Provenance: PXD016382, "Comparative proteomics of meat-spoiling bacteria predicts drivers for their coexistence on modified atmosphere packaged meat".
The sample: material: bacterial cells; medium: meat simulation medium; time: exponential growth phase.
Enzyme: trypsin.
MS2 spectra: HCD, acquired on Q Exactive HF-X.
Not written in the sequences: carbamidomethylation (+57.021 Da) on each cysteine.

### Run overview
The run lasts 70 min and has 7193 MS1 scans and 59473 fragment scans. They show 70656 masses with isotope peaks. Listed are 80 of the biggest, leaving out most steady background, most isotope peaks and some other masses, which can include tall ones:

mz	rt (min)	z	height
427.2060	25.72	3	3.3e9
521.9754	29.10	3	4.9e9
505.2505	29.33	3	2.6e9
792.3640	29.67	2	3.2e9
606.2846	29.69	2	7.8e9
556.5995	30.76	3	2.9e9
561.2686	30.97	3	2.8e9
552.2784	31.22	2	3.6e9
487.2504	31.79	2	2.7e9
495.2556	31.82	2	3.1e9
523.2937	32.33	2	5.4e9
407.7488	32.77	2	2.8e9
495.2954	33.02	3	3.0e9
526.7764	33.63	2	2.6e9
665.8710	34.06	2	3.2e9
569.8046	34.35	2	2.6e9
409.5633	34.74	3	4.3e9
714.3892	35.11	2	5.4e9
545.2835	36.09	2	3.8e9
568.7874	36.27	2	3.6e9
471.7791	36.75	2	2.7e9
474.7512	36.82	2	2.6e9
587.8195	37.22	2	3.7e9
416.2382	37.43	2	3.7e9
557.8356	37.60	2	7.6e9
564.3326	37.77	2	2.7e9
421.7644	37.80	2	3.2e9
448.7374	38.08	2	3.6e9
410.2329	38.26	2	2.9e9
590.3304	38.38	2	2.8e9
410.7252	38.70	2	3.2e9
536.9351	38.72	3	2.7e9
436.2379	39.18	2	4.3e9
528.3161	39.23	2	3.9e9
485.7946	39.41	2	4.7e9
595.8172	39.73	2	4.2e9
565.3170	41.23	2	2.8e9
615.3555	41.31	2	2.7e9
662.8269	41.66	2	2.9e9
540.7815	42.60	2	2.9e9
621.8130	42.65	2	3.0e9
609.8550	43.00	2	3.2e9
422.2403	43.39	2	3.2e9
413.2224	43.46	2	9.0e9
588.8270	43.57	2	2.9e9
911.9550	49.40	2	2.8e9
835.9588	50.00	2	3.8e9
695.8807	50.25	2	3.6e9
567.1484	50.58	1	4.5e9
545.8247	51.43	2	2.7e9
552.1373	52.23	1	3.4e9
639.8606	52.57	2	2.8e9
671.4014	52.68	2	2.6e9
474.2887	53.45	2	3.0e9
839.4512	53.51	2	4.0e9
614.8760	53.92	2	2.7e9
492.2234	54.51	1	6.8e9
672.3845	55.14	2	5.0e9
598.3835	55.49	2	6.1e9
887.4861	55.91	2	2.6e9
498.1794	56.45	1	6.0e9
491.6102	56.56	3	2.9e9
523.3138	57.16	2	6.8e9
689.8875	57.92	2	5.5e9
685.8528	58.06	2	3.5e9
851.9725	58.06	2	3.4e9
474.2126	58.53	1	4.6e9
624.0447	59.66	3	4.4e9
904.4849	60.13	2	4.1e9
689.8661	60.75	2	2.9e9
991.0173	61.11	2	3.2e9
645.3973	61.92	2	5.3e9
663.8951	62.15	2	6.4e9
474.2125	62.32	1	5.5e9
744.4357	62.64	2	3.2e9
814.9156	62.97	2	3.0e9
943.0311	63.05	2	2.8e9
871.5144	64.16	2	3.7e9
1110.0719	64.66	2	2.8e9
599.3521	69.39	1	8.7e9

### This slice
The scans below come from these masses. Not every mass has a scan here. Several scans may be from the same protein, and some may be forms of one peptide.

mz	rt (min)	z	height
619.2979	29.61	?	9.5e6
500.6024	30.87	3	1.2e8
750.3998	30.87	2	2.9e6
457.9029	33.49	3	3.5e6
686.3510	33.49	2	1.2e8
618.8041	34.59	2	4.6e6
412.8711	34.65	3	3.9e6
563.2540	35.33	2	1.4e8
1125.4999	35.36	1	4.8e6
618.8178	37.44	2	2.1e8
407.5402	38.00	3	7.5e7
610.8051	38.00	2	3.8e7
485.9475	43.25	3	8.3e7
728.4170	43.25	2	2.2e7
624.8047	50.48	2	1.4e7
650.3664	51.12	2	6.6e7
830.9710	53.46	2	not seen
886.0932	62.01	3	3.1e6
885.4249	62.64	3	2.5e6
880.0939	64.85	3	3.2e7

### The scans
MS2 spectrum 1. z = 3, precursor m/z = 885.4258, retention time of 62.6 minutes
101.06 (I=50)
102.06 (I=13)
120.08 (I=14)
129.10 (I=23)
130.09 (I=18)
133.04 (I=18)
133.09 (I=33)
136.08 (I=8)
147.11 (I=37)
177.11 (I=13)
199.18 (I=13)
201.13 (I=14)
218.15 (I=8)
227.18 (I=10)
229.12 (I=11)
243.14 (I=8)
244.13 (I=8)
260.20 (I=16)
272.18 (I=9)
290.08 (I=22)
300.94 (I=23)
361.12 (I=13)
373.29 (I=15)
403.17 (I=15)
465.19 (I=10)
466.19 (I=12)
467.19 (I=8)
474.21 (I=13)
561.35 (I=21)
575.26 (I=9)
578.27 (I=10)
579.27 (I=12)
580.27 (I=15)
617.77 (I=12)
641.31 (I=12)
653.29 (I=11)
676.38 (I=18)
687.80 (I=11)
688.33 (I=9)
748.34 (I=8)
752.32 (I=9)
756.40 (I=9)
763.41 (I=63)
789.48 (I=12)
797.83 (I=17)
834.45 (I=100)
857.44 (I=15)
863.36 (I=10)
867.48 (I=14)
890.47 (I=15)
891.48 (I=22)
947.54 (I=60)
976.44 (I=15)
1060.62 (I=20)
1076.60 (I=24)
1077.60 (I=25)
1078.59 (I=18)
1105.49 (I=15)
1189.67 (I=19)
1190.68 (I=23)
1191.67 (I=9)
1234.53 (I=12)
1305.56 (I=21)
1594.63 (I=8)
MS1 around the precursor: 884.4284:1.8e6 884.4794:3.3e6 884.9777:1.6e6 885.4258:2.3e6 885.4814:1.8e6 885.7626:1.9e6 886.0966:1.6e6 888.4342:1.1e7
Candidates, best first:
- DKLDEM[Oxidation]DLEEACELLASDGMLIK (prob. 99%)
What each peak is: y1 +K (147.11) | y2 +I (260.20) | y3 +L (373.29) | y5 +GM (561.35) | y6 +D (676.38) | y7 +S (763.41) | y8 +A (834.45) | y9 +L (947.54) | y10 +L (1060.62) | y11 +E (1189.67) | b2 +DK (244.13) | b7 (863.36) | b8 +L (976.44) | b9 +E (1105.49) | b10 +E (1234.53) | b10^2 (617.77) | b11 +A (1305.56) | b11^2 (653.29) | b13 +CE (1594.63) | b13^2 (797.83) | y1-H2O (129.10) | y1-NH3 (130.09) | LL-CO internal (199.18) | LD-CO internal (201.13) | LL internal (227.18) | LD internal (229.12) | LE internal (243.14) | CE internal (290.08) | EAC internal (361.12) | CEL internal (403.17) | ACEL internal (474.21) | imm(E) (102.06) | imm(C(cam)) (133.04) | y11 M+1 (1190.68)

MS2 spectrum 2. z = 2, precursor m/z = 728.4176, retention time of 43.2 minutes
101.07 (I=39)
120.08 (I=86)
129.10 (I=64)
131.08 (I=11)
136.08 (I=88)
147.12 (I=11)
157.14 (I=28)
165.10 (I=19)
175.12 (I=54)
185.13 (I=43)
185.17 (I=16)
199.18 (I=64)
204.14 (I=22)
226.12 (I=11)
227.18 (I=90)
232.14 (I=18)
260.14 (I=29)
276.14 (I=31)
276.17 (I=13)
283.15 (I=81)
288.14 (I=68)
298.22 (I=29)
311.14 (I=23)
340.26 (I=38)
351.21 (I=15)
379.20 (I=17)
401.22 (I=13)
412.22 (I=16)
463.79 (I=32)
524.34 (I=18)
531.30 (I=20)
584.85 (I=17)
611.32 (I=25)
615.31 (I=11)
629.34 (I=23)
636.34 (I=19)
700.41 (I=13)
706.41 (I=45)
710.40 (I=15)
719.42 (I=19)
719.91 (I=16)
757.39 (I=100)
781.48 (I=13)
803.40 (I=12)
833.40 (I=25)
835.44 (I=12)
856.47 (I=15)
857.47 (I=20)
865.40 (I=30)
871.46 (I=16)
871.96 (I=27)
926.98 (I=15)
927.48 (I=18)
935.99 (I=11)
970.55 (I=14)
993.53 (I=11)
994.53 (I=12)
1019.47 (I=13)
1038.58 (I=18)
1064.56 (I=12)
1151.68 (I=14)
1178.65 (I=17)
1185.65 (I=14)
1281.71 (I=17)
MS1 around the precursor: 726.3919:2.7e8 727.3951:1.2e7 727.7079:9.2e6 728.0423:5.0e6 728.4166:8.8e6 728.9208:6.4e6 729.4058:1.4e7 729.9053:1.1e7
Candidates, best first:
- TWIEQSGLPIRR (prob. 90%)
What each peak is: y1 +R (175.12) | y8^2 (463.79) | y10^2 +IE (584.85) | b2 +TW (288.14) | b3 +I (401.22) | b11 (1281.71) | y4-NH3 (524.34) | y7-NH3 (781.48) | y9-NH3 (1038.58) | y10-NH3 (1151.68) | a2 (260.14) | p-H2O^2 (719.42) | p-NH3^2 (719.91) | imm(Q) (101.07)

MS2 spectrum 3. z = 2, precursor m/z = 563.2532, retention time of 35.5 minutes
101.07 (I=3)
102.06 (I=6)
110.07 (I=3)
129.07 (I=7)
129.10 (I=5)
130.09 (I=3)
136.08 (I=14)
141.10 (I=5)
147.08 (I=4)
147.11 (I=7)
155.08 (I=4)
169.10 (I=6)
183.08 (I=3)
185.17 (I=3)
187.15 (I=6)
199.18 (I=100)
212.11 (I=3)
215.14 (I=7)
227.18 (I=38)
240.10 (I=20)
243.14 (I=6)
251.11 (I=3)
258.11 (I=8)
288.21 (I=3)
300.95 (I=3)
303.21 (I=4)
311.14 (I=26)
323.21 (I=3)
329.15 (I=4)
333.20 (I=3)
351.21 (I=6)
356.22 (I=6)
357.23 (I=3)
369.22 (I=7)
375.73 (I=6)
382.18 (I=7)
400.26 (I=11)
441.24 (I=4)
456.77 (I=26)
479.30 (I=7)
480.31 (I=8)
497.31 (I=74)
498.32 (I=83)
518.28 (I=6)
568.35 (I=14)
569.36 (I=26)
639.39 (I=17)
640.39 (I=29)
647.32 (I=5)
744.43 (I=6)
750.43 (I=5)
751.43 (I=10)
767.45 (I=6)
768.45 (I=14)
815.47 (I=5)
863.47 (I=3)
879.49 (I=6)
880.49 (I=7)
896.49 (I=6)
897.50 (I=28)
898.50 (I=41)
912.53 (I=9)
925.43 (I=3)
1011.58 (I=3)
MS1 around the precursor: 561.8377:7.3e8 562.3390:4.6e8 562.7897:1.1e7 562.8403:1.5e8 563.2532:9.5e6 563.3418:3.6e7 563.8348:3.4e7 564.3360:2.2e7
Candidates, best first:
- EADYEANWK (prob. 90%)
What each peak is: y1 +K (147.11) | y2 +W (333.20) | y4 +AN (518.28) | y5 +E (647.32) | y1-NH3 (130.09) | b2-H2O (183.08) | a1 (102.06) | imm(Y) (136.08)

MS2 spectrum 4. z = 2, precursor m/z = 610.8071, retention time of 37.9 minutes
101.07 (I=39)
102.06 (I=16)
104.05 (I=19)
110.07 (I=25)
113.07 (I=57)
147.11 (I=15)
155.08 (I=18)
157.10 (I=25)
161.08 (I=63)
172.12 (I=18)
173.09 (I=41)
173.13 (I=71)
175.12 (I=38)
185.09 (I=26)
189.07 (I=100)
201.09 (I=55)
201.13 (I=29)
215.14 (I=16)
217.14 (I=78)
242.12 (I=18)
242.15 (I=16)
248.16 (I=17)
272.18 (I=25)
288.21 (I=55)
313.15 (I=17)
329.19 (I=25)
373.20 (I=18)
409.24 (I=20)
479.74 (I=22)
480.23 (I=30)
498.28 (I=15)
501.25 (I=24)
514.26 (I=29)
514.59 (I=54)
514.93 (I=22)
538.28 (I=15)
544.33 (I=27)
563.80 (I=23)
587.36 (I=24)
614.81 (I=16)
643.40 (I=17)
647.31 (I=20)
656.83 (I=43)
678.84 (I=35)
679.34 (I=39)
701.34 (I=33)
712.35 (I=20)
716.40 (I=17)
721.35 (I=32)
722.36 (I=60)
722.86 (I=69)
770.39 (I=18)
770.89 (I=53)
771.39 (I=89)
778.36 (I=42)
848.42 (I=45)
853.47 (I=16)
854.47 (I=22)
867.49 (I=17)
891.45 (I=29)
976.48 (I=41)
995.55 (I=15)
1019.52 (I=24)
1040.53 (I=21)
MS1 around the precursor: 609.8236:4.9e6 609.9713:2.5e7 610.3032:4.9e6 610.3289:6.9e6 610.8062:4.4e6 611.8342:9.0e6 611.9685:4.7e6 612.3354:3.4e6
Candidates, best first:
- MIQFYEHPR (prob. 99%)
What each peak is: y1 +R (175.12) | y2 +P (272.18) | y3 +H (409.24) | y4 +E (538.28) | y5 +Y (701.34) | y6 +F (848.42) | y7 +Q (976.48) | b3 +MIQ (373.20) | y7-H2O^2 (479.74) | y7-NH3^2 (480.23) | a2 (217.14) | imm(Q) (101.07) | imm(E) (102.06) | imm(M) (104.05) | imm(H) (110.07)

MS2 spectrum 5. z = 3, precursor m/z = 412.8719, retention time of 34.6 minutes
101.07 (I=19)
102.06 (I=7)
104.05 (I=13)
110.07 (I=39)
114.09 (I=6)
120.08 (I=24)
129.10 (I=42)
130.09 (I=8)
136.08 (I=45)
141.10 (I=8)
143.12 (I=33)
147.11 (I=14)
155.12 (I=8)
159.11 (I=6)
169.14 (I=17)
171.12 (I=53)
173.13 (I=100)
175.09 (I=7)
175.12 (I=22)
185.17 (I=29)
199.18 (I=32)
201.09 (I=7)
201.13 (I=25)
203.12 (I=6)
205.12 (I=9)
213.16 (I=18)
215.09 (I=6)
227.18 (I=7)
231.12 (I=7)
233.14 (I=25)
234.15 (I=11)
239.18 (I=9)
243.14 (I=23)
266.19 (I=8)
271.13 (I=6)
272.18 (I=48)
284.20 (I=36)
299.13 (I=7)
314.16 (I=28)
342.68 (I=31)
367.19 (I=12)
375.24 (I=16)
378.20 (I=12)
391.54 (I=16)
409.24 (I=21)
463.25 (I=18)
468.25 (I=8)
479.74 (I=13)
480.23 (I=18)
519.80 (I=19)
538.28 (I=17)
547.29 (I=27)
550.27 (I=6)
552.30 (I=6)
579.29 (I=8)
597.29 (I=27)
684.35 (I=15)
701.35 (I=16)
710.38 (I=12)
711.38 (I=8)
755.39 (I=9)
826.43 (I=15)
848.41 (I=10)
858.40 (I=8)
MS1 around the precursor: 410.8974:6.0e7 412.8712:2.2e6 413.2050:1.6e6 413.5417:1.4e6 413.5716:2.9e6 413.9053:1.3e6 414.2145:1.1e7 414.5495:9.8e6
Compared with scan 4, the neutral mass is about 15.99 Da heavier. Recurring here: that scan's y1, y2, y3, y4, y5 and y6.
Candidates, best first:
- M[Oxidation]IQFYEHPR (prob. 99%)
What each peak is: y1 +R (175.12) | y2 +P (272.18) | y3 +H (409.24) | y3^2 (205.12) | y4 +E (538.28) | y5 +Y (701.35) | y6 +F (848.41) | y7-H2O^2 (479.74) | y7-NH3^2 (480.23) | a2 (233.14) | p-CH4SO^3 (391.54) | imm(Q) (101.07) | imm(E) (102.06) | imm(M) (104.05) | imm(H) (110.07) | imm(F) (120.08) | imm(Y) (136.08)

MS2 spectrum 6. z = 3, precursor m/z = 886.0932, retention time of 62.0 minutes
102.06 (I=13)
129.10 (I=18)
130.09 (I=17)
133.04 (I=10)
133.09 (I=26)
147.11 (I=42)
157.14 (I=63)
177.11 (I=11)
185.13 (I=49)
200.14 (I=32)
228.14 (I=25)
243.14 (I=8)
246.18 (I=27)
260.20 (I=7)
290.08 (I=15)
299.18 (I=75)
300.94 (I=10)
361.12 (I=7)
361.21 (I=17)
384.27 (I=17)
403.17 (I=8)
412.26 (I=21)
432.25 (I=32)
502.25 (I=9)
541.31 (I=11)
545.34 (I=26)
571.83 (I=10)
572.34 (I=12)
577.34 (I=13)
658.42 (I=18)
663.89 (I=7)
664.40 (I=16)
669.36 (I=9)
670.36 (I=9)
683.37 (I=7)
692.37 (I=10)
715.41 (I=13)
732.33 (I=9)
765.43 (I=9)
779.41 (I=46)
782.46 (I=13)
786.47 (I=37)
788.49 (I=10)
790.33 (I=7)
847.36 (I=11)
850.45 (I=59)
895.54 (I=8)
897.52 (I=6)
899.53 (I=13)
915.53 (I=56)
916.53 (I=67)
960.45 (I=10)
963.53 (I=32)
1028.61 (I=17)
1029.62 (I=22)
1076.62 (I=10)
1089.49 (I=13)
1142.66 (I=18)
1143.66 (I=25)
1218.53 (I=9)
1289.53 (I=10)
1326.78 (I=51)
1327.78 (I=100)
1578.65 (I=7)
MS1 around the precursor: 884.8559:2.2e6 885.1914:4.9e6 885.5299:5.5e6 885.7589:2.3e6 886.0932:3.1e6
Candidates, best first:
- DKLDEMDLEEACELLASDGM[Oxidation]LIK isolated at M+2 (prob. 99%)
What each peak is: y1 +K (147.11) | y2 +I (260.20) | y5 +GM[Oxidation]L (577.34) | y6 +D (692.37) | y7 +S (779.41) | y8 +A (850.45) | y9 +L (963.53) | y10 +L (1076.62) | b6 (732.33) | b7 +D (847.36) | b8 +L (960.45) | b9 +E (1089.49) | b10 +E (1218.53) | b13 +ACE (1578.65) | y1-H2O (129.10) | y1-NH3 (130.09) | y7-CH4SO (715.41) | y9-CH4SO (899.53) | EAC internal (361.12) | CEL internal (403.17) | imm(E) (102.06) | imm(C(cam)) (133.04)

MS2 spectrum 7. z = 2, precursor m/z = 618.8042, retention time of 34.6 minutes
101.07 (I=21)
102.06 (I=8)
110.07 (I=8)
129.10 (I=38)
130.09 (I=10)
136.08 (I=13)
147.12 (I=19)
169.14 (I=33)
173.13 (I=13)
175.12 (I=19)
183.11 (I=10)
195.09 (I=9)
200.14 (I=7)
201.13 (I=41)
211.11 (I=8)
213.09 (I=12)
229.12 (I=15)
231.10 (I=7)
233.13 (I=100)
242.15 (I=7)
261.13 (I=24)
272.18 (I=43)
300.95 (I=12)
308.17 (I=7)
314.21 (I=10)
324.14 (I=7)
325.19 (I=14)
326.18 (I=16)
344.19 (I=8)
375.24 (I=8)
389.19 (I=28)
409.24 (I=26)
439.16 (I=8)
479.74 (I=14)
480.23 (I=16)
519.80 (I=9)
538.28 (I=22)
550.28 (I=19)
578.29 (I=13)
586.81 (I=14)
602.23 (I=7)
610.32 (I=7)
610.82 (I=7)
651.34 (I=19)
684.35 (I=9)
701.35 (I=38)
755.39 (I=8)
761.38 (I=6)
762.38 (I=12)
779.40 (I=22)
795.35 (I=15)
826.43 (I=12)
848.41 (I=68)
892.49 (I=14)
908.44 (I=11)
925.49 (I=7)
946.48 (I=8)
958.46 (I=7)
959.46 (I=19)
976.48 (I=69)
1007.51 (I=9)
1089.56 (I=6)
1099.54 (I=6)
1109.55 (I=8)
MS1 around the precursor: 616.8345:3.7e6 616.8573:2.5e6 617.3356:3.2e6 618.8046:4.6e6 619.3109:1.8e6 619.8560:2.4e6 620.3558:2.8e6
The same neutral mass as scan 5, at another charge and at about the same time. Recurring here: that scan's y1, y2, y3, y4, y5 and y6.
Candidates, best first:
- M[Oxidation]IQFYEHPR (prob. 99%)
What each peak is: y1 +R (175.12) | y2 +P (272.18) | y3 +H (409.24) | y4 +E (538.28) | y5 +Y (701.35) | y6 +F (848.41) | y7 +Q (976.48) | y8 +I (1089.56) | b2 +M[Oxidation]I (261.13) | b3 +Q (389.19) | y7-H2O (958.46) | y7-NH3 (959.46) | y7-H2O^2 (479.74) | y7-NH3^2 (480.23) | b3-CH4SO (325.19) | a2 (233.13) | p-CH4SO^2 (586.81) | IQ internal (242.15) | imm(Q) (101.07) | imm(E) (102.06) | imm(H) (110.07) | imm(Y) (136.08)
Likely also present: ETLLQTTQSSK/2 at m/z 618.34, with y1 (147.12) | b2 (231.10) | b3 (344.19) | y6 (651.34) | y7 (779.40) | y8 (892.49)

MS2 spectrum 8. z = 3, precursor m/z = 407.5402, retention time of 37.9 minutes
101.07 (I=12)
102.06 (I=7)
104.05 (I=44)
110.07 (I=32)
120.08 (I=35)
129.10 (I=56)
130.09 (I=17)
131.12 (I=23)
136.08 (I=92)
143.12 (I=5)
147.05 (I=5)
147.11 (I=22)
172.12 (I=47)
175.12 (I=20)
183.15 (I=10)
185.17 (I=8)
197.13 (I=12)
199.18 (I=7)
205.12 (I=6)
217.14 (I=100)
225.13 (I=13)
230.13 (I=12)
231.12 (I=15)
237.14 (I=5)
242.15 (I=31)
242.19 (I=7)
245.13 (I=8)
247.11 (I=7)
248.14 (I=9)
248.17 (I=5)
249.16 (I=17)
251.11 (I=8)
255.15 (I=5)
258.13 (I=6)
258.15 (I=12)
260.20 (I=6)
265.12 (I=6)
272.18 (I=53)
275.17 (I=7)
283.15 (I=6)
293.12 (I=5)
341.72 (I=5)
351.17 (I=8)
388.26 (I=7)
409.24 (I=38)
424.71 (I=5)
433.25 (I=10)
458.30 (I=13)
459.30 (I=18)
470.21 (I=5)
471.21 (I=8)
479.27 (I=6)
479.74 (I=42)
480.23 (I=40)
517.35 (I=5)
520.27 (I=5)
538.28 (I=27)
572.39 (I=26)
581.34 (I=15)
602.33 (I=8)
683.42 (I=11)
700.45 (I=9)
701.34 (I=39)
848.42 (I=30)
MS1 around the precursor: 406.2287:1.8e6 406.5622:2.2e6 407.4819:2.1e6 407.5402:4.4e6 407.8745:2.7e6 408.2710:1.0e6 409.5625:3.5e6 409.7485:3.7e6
Same neutral mass as scan 4, in a different charge state and at about the same time. Shared peaks include scan 4's y1, y2, y3, y4, y5 and y6.
Candidates, best first:
- MIQFYEHPR (prob. 99%)
What each peak is: y1 +R (175.12) | y2 +P (272.18) | y3 +H (409.24) | y3^2 (205.12) | y4 +E (538.28) | y5 +Y (701.34) | y5^2 (351.17) | y6 +F (848.42) | y6^2 (424.71) | b2 +MI (245.13) | y2-NH3 (255.15) | y4-H2O (520.27) | y7-H2O^2 (479.74) | y7-NH3^2 (480.23) | a2 (217.14) | IQ internal (242.15) | YE-CO internal (265.12) | YE internal (293.12) | imm(Q) (101.07) | imm(E) (102.06) | imm(M) (104.05) | imm(H) (110.07) | imm(F) (120.08) | imm(Y) (136.08)

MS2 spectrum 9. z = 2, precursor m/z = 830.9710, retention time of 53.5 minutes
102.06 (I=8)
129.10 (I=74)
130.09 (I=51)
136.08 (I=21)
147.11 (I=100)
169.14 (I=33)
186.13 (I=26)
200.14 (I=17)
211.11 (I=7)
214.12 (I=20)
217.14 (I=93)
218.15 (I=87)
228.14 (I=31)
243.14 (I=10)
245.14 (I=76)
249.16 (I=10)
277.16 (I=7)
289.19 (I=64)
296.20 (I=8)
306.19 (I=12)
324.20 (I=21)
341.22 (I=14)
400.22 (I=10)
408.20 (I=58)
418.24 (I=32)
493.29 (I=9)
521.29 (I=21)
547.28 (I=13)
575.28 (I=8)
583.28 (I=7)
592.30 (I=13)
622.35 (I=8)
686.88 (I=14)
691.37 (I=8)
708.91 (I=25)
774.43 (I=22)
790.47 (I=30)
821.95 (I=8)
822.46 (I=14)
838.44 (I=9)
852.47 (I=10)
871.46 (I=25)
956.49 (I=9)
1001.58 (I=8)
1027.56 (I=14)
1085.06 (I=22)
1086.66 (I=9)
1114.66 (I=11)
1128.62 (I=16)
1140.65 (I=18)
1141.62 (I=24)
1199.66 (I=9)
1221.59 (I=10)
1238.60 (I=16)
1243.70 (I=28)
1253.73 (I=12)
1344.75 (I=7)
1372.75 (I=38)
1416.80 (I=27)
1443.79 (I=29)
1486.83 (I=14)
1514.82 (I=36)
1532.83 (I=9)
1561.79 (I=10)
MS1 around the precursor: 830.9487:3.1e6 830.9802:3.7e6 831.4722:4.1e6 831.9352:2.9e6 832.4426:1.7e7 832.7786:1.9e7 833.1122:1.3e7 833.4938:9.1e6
Candidates, best first: no peptide assigned

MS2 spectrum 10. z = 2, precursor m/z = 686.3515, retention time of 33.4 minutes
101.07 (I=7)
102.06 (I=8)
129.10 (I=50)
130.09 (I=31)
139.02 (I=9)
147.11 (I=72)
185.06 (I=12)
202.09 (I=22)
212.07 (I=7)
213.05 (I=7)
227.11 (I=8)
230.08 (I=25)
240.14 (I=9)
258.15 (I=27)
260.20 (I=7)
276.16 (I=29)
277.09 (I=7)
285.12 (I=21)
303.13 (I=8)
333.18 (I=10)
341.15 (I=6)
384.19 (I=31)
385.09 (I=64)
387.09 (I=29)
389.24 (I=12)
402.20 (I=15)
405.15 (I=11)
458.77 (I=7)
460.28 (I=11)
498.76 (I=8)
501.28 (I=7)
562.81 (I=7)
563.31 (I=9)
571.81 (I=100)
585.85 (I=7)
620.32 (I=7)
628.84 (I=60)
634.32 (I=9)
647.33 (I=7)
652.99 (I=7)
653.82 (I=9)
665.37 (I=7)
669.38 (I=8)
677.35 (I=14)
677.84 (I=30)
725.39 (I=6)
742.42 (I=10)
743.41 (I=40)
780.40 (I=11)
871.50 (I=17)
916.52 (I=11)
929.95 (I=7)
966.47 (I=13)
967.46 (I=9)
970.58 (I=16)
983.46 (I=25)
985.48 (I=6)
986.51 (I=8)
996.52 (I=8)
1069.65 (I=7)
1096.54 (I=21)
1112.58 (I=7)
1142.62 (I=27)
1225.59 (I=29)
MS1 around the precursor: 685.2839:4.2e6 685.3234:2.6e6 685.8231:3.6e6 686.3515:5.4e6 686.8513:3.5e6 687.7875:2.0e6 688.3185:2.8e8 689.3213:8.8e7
Candidates, best first:
- DNPELREEIEK (prob. 99%)
What each peak is: y1 +K (147.11) | y2 +E (276.16) | y3 +I (389.24) | y5 +EE (647.33) | y7 +LR (916.52) | y7^2 (458.77) | y9 +PE (1142.62) | y9^2 (571.81) | y10^2 +N (628.84) | b2 +DN (230.08) | b8 (983.46) | b9 +I (1096.54) | b10 +E (1225.59) | y1-H2O (129.10) | y1-NH3 (130.09) | y2-H2O (258.15) | y9-H2O^2 (562.81) | y10-NH3^2 (620.32) | b2-H2O (212.07) | b2-NH3 (213.05) | a2 (202.09) | p-NH3^2 (677.84) | PE internal (227.11) | NPE internal (341.15) | imm(E) (102.06) | y9-H2O^2 M+1 (563.31)

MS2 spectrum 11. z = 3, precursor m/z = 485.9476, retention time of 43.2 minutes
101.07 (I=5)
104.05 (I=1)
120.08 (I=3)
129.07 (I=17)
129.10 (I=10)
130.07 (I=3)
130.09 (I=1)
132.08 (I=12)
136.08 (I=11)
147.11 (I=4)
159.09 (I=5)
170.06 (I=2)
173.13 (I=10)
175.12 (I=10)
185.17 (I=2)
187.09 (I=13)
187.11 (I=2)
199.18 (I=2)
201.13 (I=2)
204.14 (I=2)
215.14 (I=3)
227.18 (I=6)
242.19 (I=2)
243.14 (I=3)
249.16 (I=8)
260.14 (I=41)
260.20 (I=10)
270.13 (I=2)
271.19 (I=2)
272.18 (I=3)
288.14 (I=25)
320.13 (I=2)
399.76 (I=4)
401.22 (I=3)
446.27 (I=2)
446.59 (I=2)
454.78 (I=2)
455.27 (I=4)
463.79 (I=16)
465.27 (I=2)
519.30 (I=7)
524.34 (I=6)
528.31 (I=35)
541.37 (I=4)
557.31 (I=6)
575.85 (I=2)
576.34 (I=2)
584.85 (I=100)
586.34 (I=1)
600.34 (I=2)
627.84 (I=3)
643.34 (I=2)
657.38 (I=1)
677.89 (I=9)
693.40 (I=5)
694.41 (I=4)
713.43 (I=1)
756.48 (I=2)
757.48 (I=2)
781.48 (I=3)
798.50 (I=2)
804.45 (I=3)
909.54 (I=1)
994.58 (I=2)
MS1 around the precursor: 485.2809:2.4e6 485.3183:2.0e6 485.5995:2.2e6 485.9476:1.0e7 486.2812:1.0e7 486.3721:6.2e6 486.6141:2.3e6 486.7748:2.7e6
Same neutral mass as scan 2, in a different charge state and at about the same time. Shared peaks include scan 2's b2, b3, y1, y8^2 and y10^2.
Candidates, best first:
- TWIEQSGLPIRR (prob. 99%)
What each peak is: y1 +R (175.12) | y4 +PIR (541.37) | y4^2 (271.19) | y7 +SGL (798.50) | y7^2 (399.76) | y8^2 +Q (463.79) | y9^2 +E (528.31) | y10^2 +I (584.85) | y11^2 +W (677.89) | b2 +TW (288.14) | b3 +I (401.22) | y4-NH3 (524.34) | y7-NH3 (781.48) | y8-NH3 (909.54) | y8-H2O^2 (454.78) | y8-NH3^2 (455.27) | y9-H2O^2 (519.30) | y10-H2O^2 (575.85) | y10-NH3^2 (576.34) | b2-H2O (270.13) | a2 (260.14) | IE-CO internal (215.14) | IE internal (243.14) | imm(Q) (101.07) | imm(W) (159.09)

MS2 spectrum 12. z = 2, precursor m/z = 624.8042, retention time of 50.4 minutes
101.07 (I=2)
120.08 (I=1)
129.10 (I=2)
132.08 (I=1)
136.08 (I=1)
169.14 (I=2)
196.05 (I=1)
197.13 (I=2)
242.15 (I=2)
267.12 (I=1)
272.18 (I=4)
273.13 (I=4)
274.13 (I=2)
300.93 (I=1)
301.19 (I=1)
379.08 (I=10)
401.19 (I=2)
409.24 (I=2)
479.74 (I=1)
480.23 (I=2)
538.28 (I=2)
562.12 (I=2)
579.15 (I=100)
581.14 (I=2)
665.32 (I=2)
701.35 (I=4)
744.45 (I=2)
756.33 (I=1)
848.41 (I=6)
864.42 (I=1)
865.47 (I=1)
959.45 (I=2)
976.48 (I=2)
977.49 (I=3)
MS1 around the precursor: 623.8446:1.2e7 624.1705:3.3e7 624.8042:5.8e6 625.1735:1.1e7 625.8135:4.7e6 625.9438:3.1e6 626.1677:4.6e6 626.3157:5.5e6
Relative to scan 4, the neutral mass is about 27.99 Da heavier. The peaks in common include that scan's y2, y3, y4, y5, y6 and y7. Shifted by that mass: that scan's b3 to 401.19.
Candidates, best first:
- [Formyl]-MIQFYEHPR (prob. 80%)
- anything else (prob. 20%)
What each peak is: y2 +PR (272.18) | y3 +H (409.24) | y4 +E (538.28) | y5 +Y (701.35) | y6 +F (848.41) | y7 +Q (976.48) | b2 +[Formyl]-MI (273.13) | b3 +Q (401.19) | y7-NH3 (959.45) | y7-H2O^2 (479.74) | y7-NH3^2 (480.23) | imm(Q) (101.07) | imm(F) (120.08) | imm(Y) (136.08)

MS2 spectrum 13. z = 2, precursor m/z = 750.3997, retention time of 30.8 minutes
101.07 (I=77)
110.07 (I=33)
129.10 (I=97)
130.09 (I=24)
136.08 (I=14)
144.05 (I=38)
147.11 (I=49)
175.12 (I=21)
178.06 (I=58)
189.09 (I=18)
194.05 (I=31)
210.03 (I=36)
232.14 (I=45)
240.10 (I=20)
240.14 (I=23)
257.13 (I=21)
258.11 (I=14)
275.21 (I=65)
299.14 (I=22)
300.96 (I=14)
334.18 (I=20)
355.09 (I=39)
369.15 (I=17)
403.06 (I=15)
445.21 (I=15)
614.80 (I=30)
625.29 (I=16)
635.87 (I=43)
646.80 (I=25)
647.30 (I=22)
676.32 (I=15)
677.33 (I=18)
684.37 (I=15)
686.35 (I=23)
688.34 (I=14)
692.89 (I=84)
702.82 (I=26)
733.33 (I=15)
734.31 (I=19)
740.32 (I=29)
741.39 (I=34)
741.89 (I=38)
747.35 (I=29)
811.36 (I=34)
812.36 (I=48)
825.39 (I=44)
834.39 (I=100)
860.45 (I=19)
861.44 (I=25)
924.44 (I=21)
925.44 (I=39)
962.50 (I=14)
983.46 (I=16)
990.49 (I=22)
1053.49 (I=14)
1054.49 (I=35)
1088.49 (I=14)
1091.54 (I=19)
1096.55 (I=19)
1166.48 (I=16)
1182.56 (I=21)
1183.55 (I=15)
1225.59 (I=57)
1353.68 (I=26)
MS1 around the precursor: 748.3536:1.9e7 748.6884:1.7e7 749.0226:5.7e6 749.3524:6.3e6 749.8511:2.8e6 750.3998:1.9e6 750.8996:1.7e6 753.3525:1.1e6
Relative to scan 10, this peptide measures about 128.10 Da heavier. Recurring here: scan 10's b8, b9, b10 and y1. Shifted by that mass, divided by the ion's charge: that scan's y9^2 to 635.87 (y10^2 here), y10^2 to 692.89 (y11^2 here).
Candidates, best first:
- DNPELREEIEKK (prob. 95%)
What each peak is: y1 +K (147.11) | y2 +K (275.21) | y10^2 (635.87) | y11^2 +N (692.89) | b8 (983.46) | b9 +I (1096.55) | b10 +E (1225.59) | b11 +K (1353.68) | y1-H2O (129.10) | y1-NH3 (130.09) | y11-NH3^2 (684.37) | a3 (299.14) | p-H2O^2 (741.39) | p-NH3^2 (741.89)
Likely also present: TSQQELADM[Oxidation]M[Oxidation]VGR/2 at m/z 749.35, with y1 (175.12) | b2 (189.09) | y2 (232.14) | b4 (445.21) | y6 (740.32) | y7 (811.36) | y8 (924.44) | y9 (1053.49)

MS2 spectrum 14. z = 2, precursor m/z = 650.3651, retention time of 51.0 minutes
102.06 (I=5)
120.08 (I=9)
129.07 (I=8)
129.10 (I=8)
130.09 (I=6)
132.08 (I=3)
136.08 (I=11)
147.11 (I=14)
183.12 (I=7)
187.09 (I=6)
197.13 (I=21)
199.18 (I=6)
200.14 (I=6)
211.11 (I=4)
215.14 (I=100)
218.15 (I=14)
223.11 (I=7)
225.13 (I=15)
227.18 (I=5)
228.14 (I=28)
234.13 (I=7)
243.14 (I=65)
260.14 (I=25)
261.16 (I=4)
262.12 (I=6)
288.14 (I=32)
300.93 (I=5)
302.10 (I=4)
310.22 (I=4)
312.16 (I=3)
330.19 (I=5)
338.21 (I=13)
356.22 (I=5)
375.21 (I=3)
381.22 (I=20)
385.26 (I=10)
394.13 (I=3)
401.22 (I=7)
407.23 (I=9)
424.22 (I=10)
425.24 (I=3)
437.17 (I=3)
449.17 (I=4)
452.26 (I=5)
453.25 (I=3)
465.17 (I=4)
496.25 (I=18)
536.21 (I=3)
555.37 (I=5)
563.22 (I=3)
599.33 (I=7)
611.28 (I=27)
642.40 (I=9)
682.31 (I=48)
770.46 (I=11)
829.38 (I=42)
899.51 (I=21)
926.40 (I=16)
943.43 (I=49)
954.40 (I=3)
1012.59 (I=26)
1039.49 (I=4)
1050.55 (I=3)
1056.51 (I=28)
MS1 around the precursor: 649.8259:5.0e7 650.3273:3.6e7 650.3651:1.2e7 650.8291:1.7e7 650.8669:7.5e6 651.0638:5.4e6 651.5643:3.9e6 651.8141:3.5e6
Relative to scan 11, the neutral mass is about 156.11 Da lighter. The peaks in common include scan 11's b2 and b3. Shifted by that mass: that scan's y4 to 385.26 (y3 here), y7 to 642.40 (y6 here).
Candidates, best first:
- TWIEQSGLPIR (prob. 99%)
What each peak is: y3 +PIR (385.26) | y5 +GL (555.37) | y6 +S (642.40) | y7 +Q (770.46) | y8 +E (899.51) | y9 +I (1012.59) | b2 +TW (288.14) | b3 +I (401.22) | a2 (260.14) | imm(E) (102.06)
Likely also present: ELLNFADDYAK/2 at m/z 649.83, with y1 (147.11) | y2 (218.15) | b2 (243.14) | b3 (356.22) | y3 (381.22) | y4 (496.25) | y5 (611.28) | y6 (682.31) | y7 (829.38) | y8 (943.43) | y9 (1056.51)

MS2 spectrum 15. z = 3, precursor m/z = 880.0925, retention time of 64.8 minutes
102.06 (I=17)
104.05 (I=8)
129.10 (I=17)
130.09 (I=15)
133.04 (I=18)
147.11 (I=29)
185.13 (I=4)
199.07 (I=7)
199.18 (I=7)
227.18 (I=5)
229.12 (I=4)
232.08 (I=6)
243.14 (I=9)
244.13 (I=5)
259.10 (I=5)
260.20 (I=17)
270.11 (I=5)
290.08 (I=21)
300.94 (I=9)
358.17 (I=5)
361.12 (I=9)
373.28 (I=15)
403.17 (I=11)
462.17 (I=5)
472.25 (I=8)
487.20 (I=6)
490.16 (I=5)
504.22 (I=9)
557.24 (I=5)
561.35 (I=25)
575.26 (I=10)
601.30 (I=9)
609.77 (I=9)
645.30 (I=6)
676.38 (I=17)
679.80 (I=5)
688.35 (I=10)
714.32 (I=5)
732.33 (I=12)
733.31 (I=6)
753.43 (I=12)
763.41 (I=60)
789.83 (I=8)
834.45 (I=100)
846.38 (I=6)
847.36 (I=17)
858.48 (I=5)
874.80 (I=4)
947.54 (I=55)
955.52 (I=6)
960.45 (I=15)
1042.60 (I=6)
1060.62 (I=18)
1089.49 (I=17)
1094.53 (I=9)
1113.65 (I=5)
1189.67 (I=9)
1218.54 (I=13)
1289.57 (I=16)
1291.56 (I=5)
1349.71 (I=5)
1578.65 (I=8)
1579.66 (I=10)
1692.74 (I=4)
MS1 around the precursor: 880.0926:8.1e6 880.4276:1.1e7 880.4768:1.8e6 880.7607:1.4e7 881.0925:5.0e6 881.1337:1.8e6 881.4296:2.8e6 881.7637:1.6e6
Against scan 1, this peptide measures about 16.00 Da lighter. Recurring here: that scan's y3, y5, y6, y7, y8, y9, y10 and y11. Moved by the same mass, divided by the ion's charge: that scan's b7 to 847.36, b8 to 960.45, b9 to 1089.49, b10 to 1218.54, b10^2 to 609.77.
Candidates, best first:
- DKLDEMDLEEACELLASDGMLIK (prob. 99%)
What each peak is: y1 +K (147.11) | y2 +I (260.20) | y3 +L (373.28) | y5 +GM (561.35) | y6 +D (676.38) | y7 +S (763.41) | y8 +A (834.45) | y9 +L (947.54) | y10 +L (1060.62) | y11 +E (1189.67) | y12 +C (1349.71) | b2 +DK (244.13) | b4 +LD (472.25) | b5 +E (601.30) | b6 +M (732.33) | b7 +D (847.36) | b8 +L (960.45) | b9 +E (1089.49) | b10 +E (1218.54) | b10^2 (609.77) | b11 +A (1289.57) | b11^2 (645.30) | b13 +CE (1578.65) | b13^2 (789.83) | b14^2 +L (846.38) | y1-H2O (129.10) | y1-NH3 (130.09) | y10-H2O (1042.60) | b6-H2O (714.32) | LA internal (185.13) | LL-CO internal (199.18) | LL internal (227.18) | LD internal (229.12) | AC internal (232.08) | LE internal (243.14) | EE internal (259.10) | CE internal (290.08) | LDE internal (358.17) | EAC internal (361.12) | CEL internal (403.17) | EEAC internal (490.16) | imm(E) (102.06) | imm(M) (104.05) | imm(C(cam)) (133.04) | b13 M+1 (1579.66)

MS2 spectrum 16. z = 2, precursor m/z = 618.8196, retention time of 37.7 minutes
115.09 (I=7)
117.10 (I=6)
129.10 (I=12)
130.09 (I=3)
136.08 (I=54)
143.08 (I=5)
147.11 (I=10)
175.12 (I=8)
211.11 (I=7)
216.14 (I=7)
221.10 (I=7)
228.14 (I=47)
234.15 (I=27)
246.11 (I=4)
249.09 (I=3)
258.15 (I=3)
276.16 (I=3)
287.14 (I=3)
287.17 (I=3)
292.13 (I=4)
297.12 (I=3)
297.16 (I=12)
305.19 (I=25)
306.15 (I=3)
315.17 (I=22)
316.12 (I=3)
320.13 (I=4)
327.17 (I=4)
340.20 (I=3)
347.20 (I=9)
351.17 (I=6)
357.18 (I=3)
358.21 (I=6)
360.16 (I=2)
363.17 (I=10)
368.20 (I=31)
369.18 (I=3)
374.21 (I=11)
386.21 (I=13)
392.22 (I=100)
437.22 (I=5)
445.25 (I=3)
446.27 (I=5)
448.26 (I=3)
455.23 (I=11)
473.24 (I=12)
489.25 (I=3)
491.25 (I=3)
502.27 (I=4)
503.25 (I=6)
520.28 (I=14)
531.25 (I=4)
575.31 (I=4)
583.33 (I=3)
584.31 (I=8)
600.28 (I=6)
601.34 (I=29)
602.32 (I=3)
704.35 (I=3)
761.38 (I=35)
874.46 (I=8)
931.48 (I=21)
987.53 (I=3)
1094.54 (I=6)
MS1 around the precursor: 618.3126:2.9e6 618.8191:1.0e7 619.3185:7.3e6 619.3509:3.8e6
Candidates, best first:
- AAYGIGEEVAEK (prob. 99%)
What each peak is: y1 +K (147.11) | y2 +E (276.16) | y3 +A (347.20) | y4 +V (446.27) | y5 +E (575.31) | y6 +E (704.35) | y7 +G (761.38) | y8 +I (874.46) | y9 +G (931.48) | y10 +Y (1094.54) | b2 +AA (143.08) | b3 +Y (306.15) | b4 +G (363.17) | y1-H2O (129.10) | y1-NH3 (130.09) | y2-H2O (258.15) | a2 (115.09) | GIG internal (228.14) | AYG internal (292.13) | GEE internal (316.12) | imm(Y) (136.08)

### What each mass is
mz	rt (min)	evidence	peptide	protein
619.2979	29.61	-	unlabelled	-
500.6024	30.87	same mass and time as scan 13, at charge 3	DNPELREEIEKK	recA
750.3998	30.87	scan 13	DNPELREEIEKK	recA
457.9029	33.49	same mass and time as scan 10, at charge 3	DNPELREEIEK	recA
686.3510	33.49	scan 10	DNPELREEIEK	recA
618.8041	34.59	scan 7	M[Oxidation]IQFYEHPR	Arsenate reductase family protein (A0AAW8REY2)
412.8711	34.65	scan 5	M[Oxidation]IQFYEHPR	Arsenate reductase family protein (A0AAW8REY2)
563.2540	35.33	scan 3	EADYEANWK	Arsenate reductase family protein (A0AAW8REY2)
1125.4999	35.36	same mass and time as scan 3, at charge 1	EADYEANWK	Arsenate reductase family protein (A0AAW8REY2)
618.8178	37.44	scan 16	AAYGIGEEVAEK	recA
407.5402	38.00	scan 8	MIQFYEHPR	Arsenate reductase family protein (A0AAW8REY2)
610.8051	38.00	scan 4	MIQFYEHPR	Arsenate reductase family protein (A0AAW8REY2)
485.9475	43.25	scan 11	TWIEQSGLPIRR	Arsenate reductase family protein (A0AAW8REY2)
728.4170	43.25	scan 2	TWIEQSGLPIRR	Arsenate reductase family protein (A0AAW8REY2)
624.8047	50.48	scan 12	[Formyl]-MIQFYEHPR (uncertain)	Arsenate reductase family protein (A0AAW8REY2), if the peptide is right
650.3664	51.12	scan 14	TWIEQSGLPIR	Arsenate reductase family protein (A0AAW8REY2)
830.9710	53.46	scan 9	unlabelled	-
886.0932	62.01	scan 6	DKLDEMDLEEACELLASDGM[Oxidation]LIK isolated at M+2	Arsenate reductase family protein (A0AAW8REY2)
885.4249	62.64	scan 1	DKLDEM[Oxidation]DLEEACELLASDGMLIK	Arsenate reductase family protein (A0AAW8REY2)
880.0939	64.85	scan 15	DKLDEMDLEEACELLASDGMLIK	Arsenate reductase family protein (A0AAW8REY2)

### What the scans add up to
- Scans 1, 2, 3, 4, 5, 6, 7, 8, 11, 14 and 15: 5 peptides of Arsenate reductase family protein (MX635_10100, A0AAW8REY2). These scans cover residues 1-9, 44-55, 71-93 and 109-117 of its 117 residues. Scan 12 may belong here too.
- Scans 10, 13 and 16: 3 peptides of Protein RecA (recA, A0A2R8A241). These scans cover residues 310-321 and 324-335 of its 364 residues.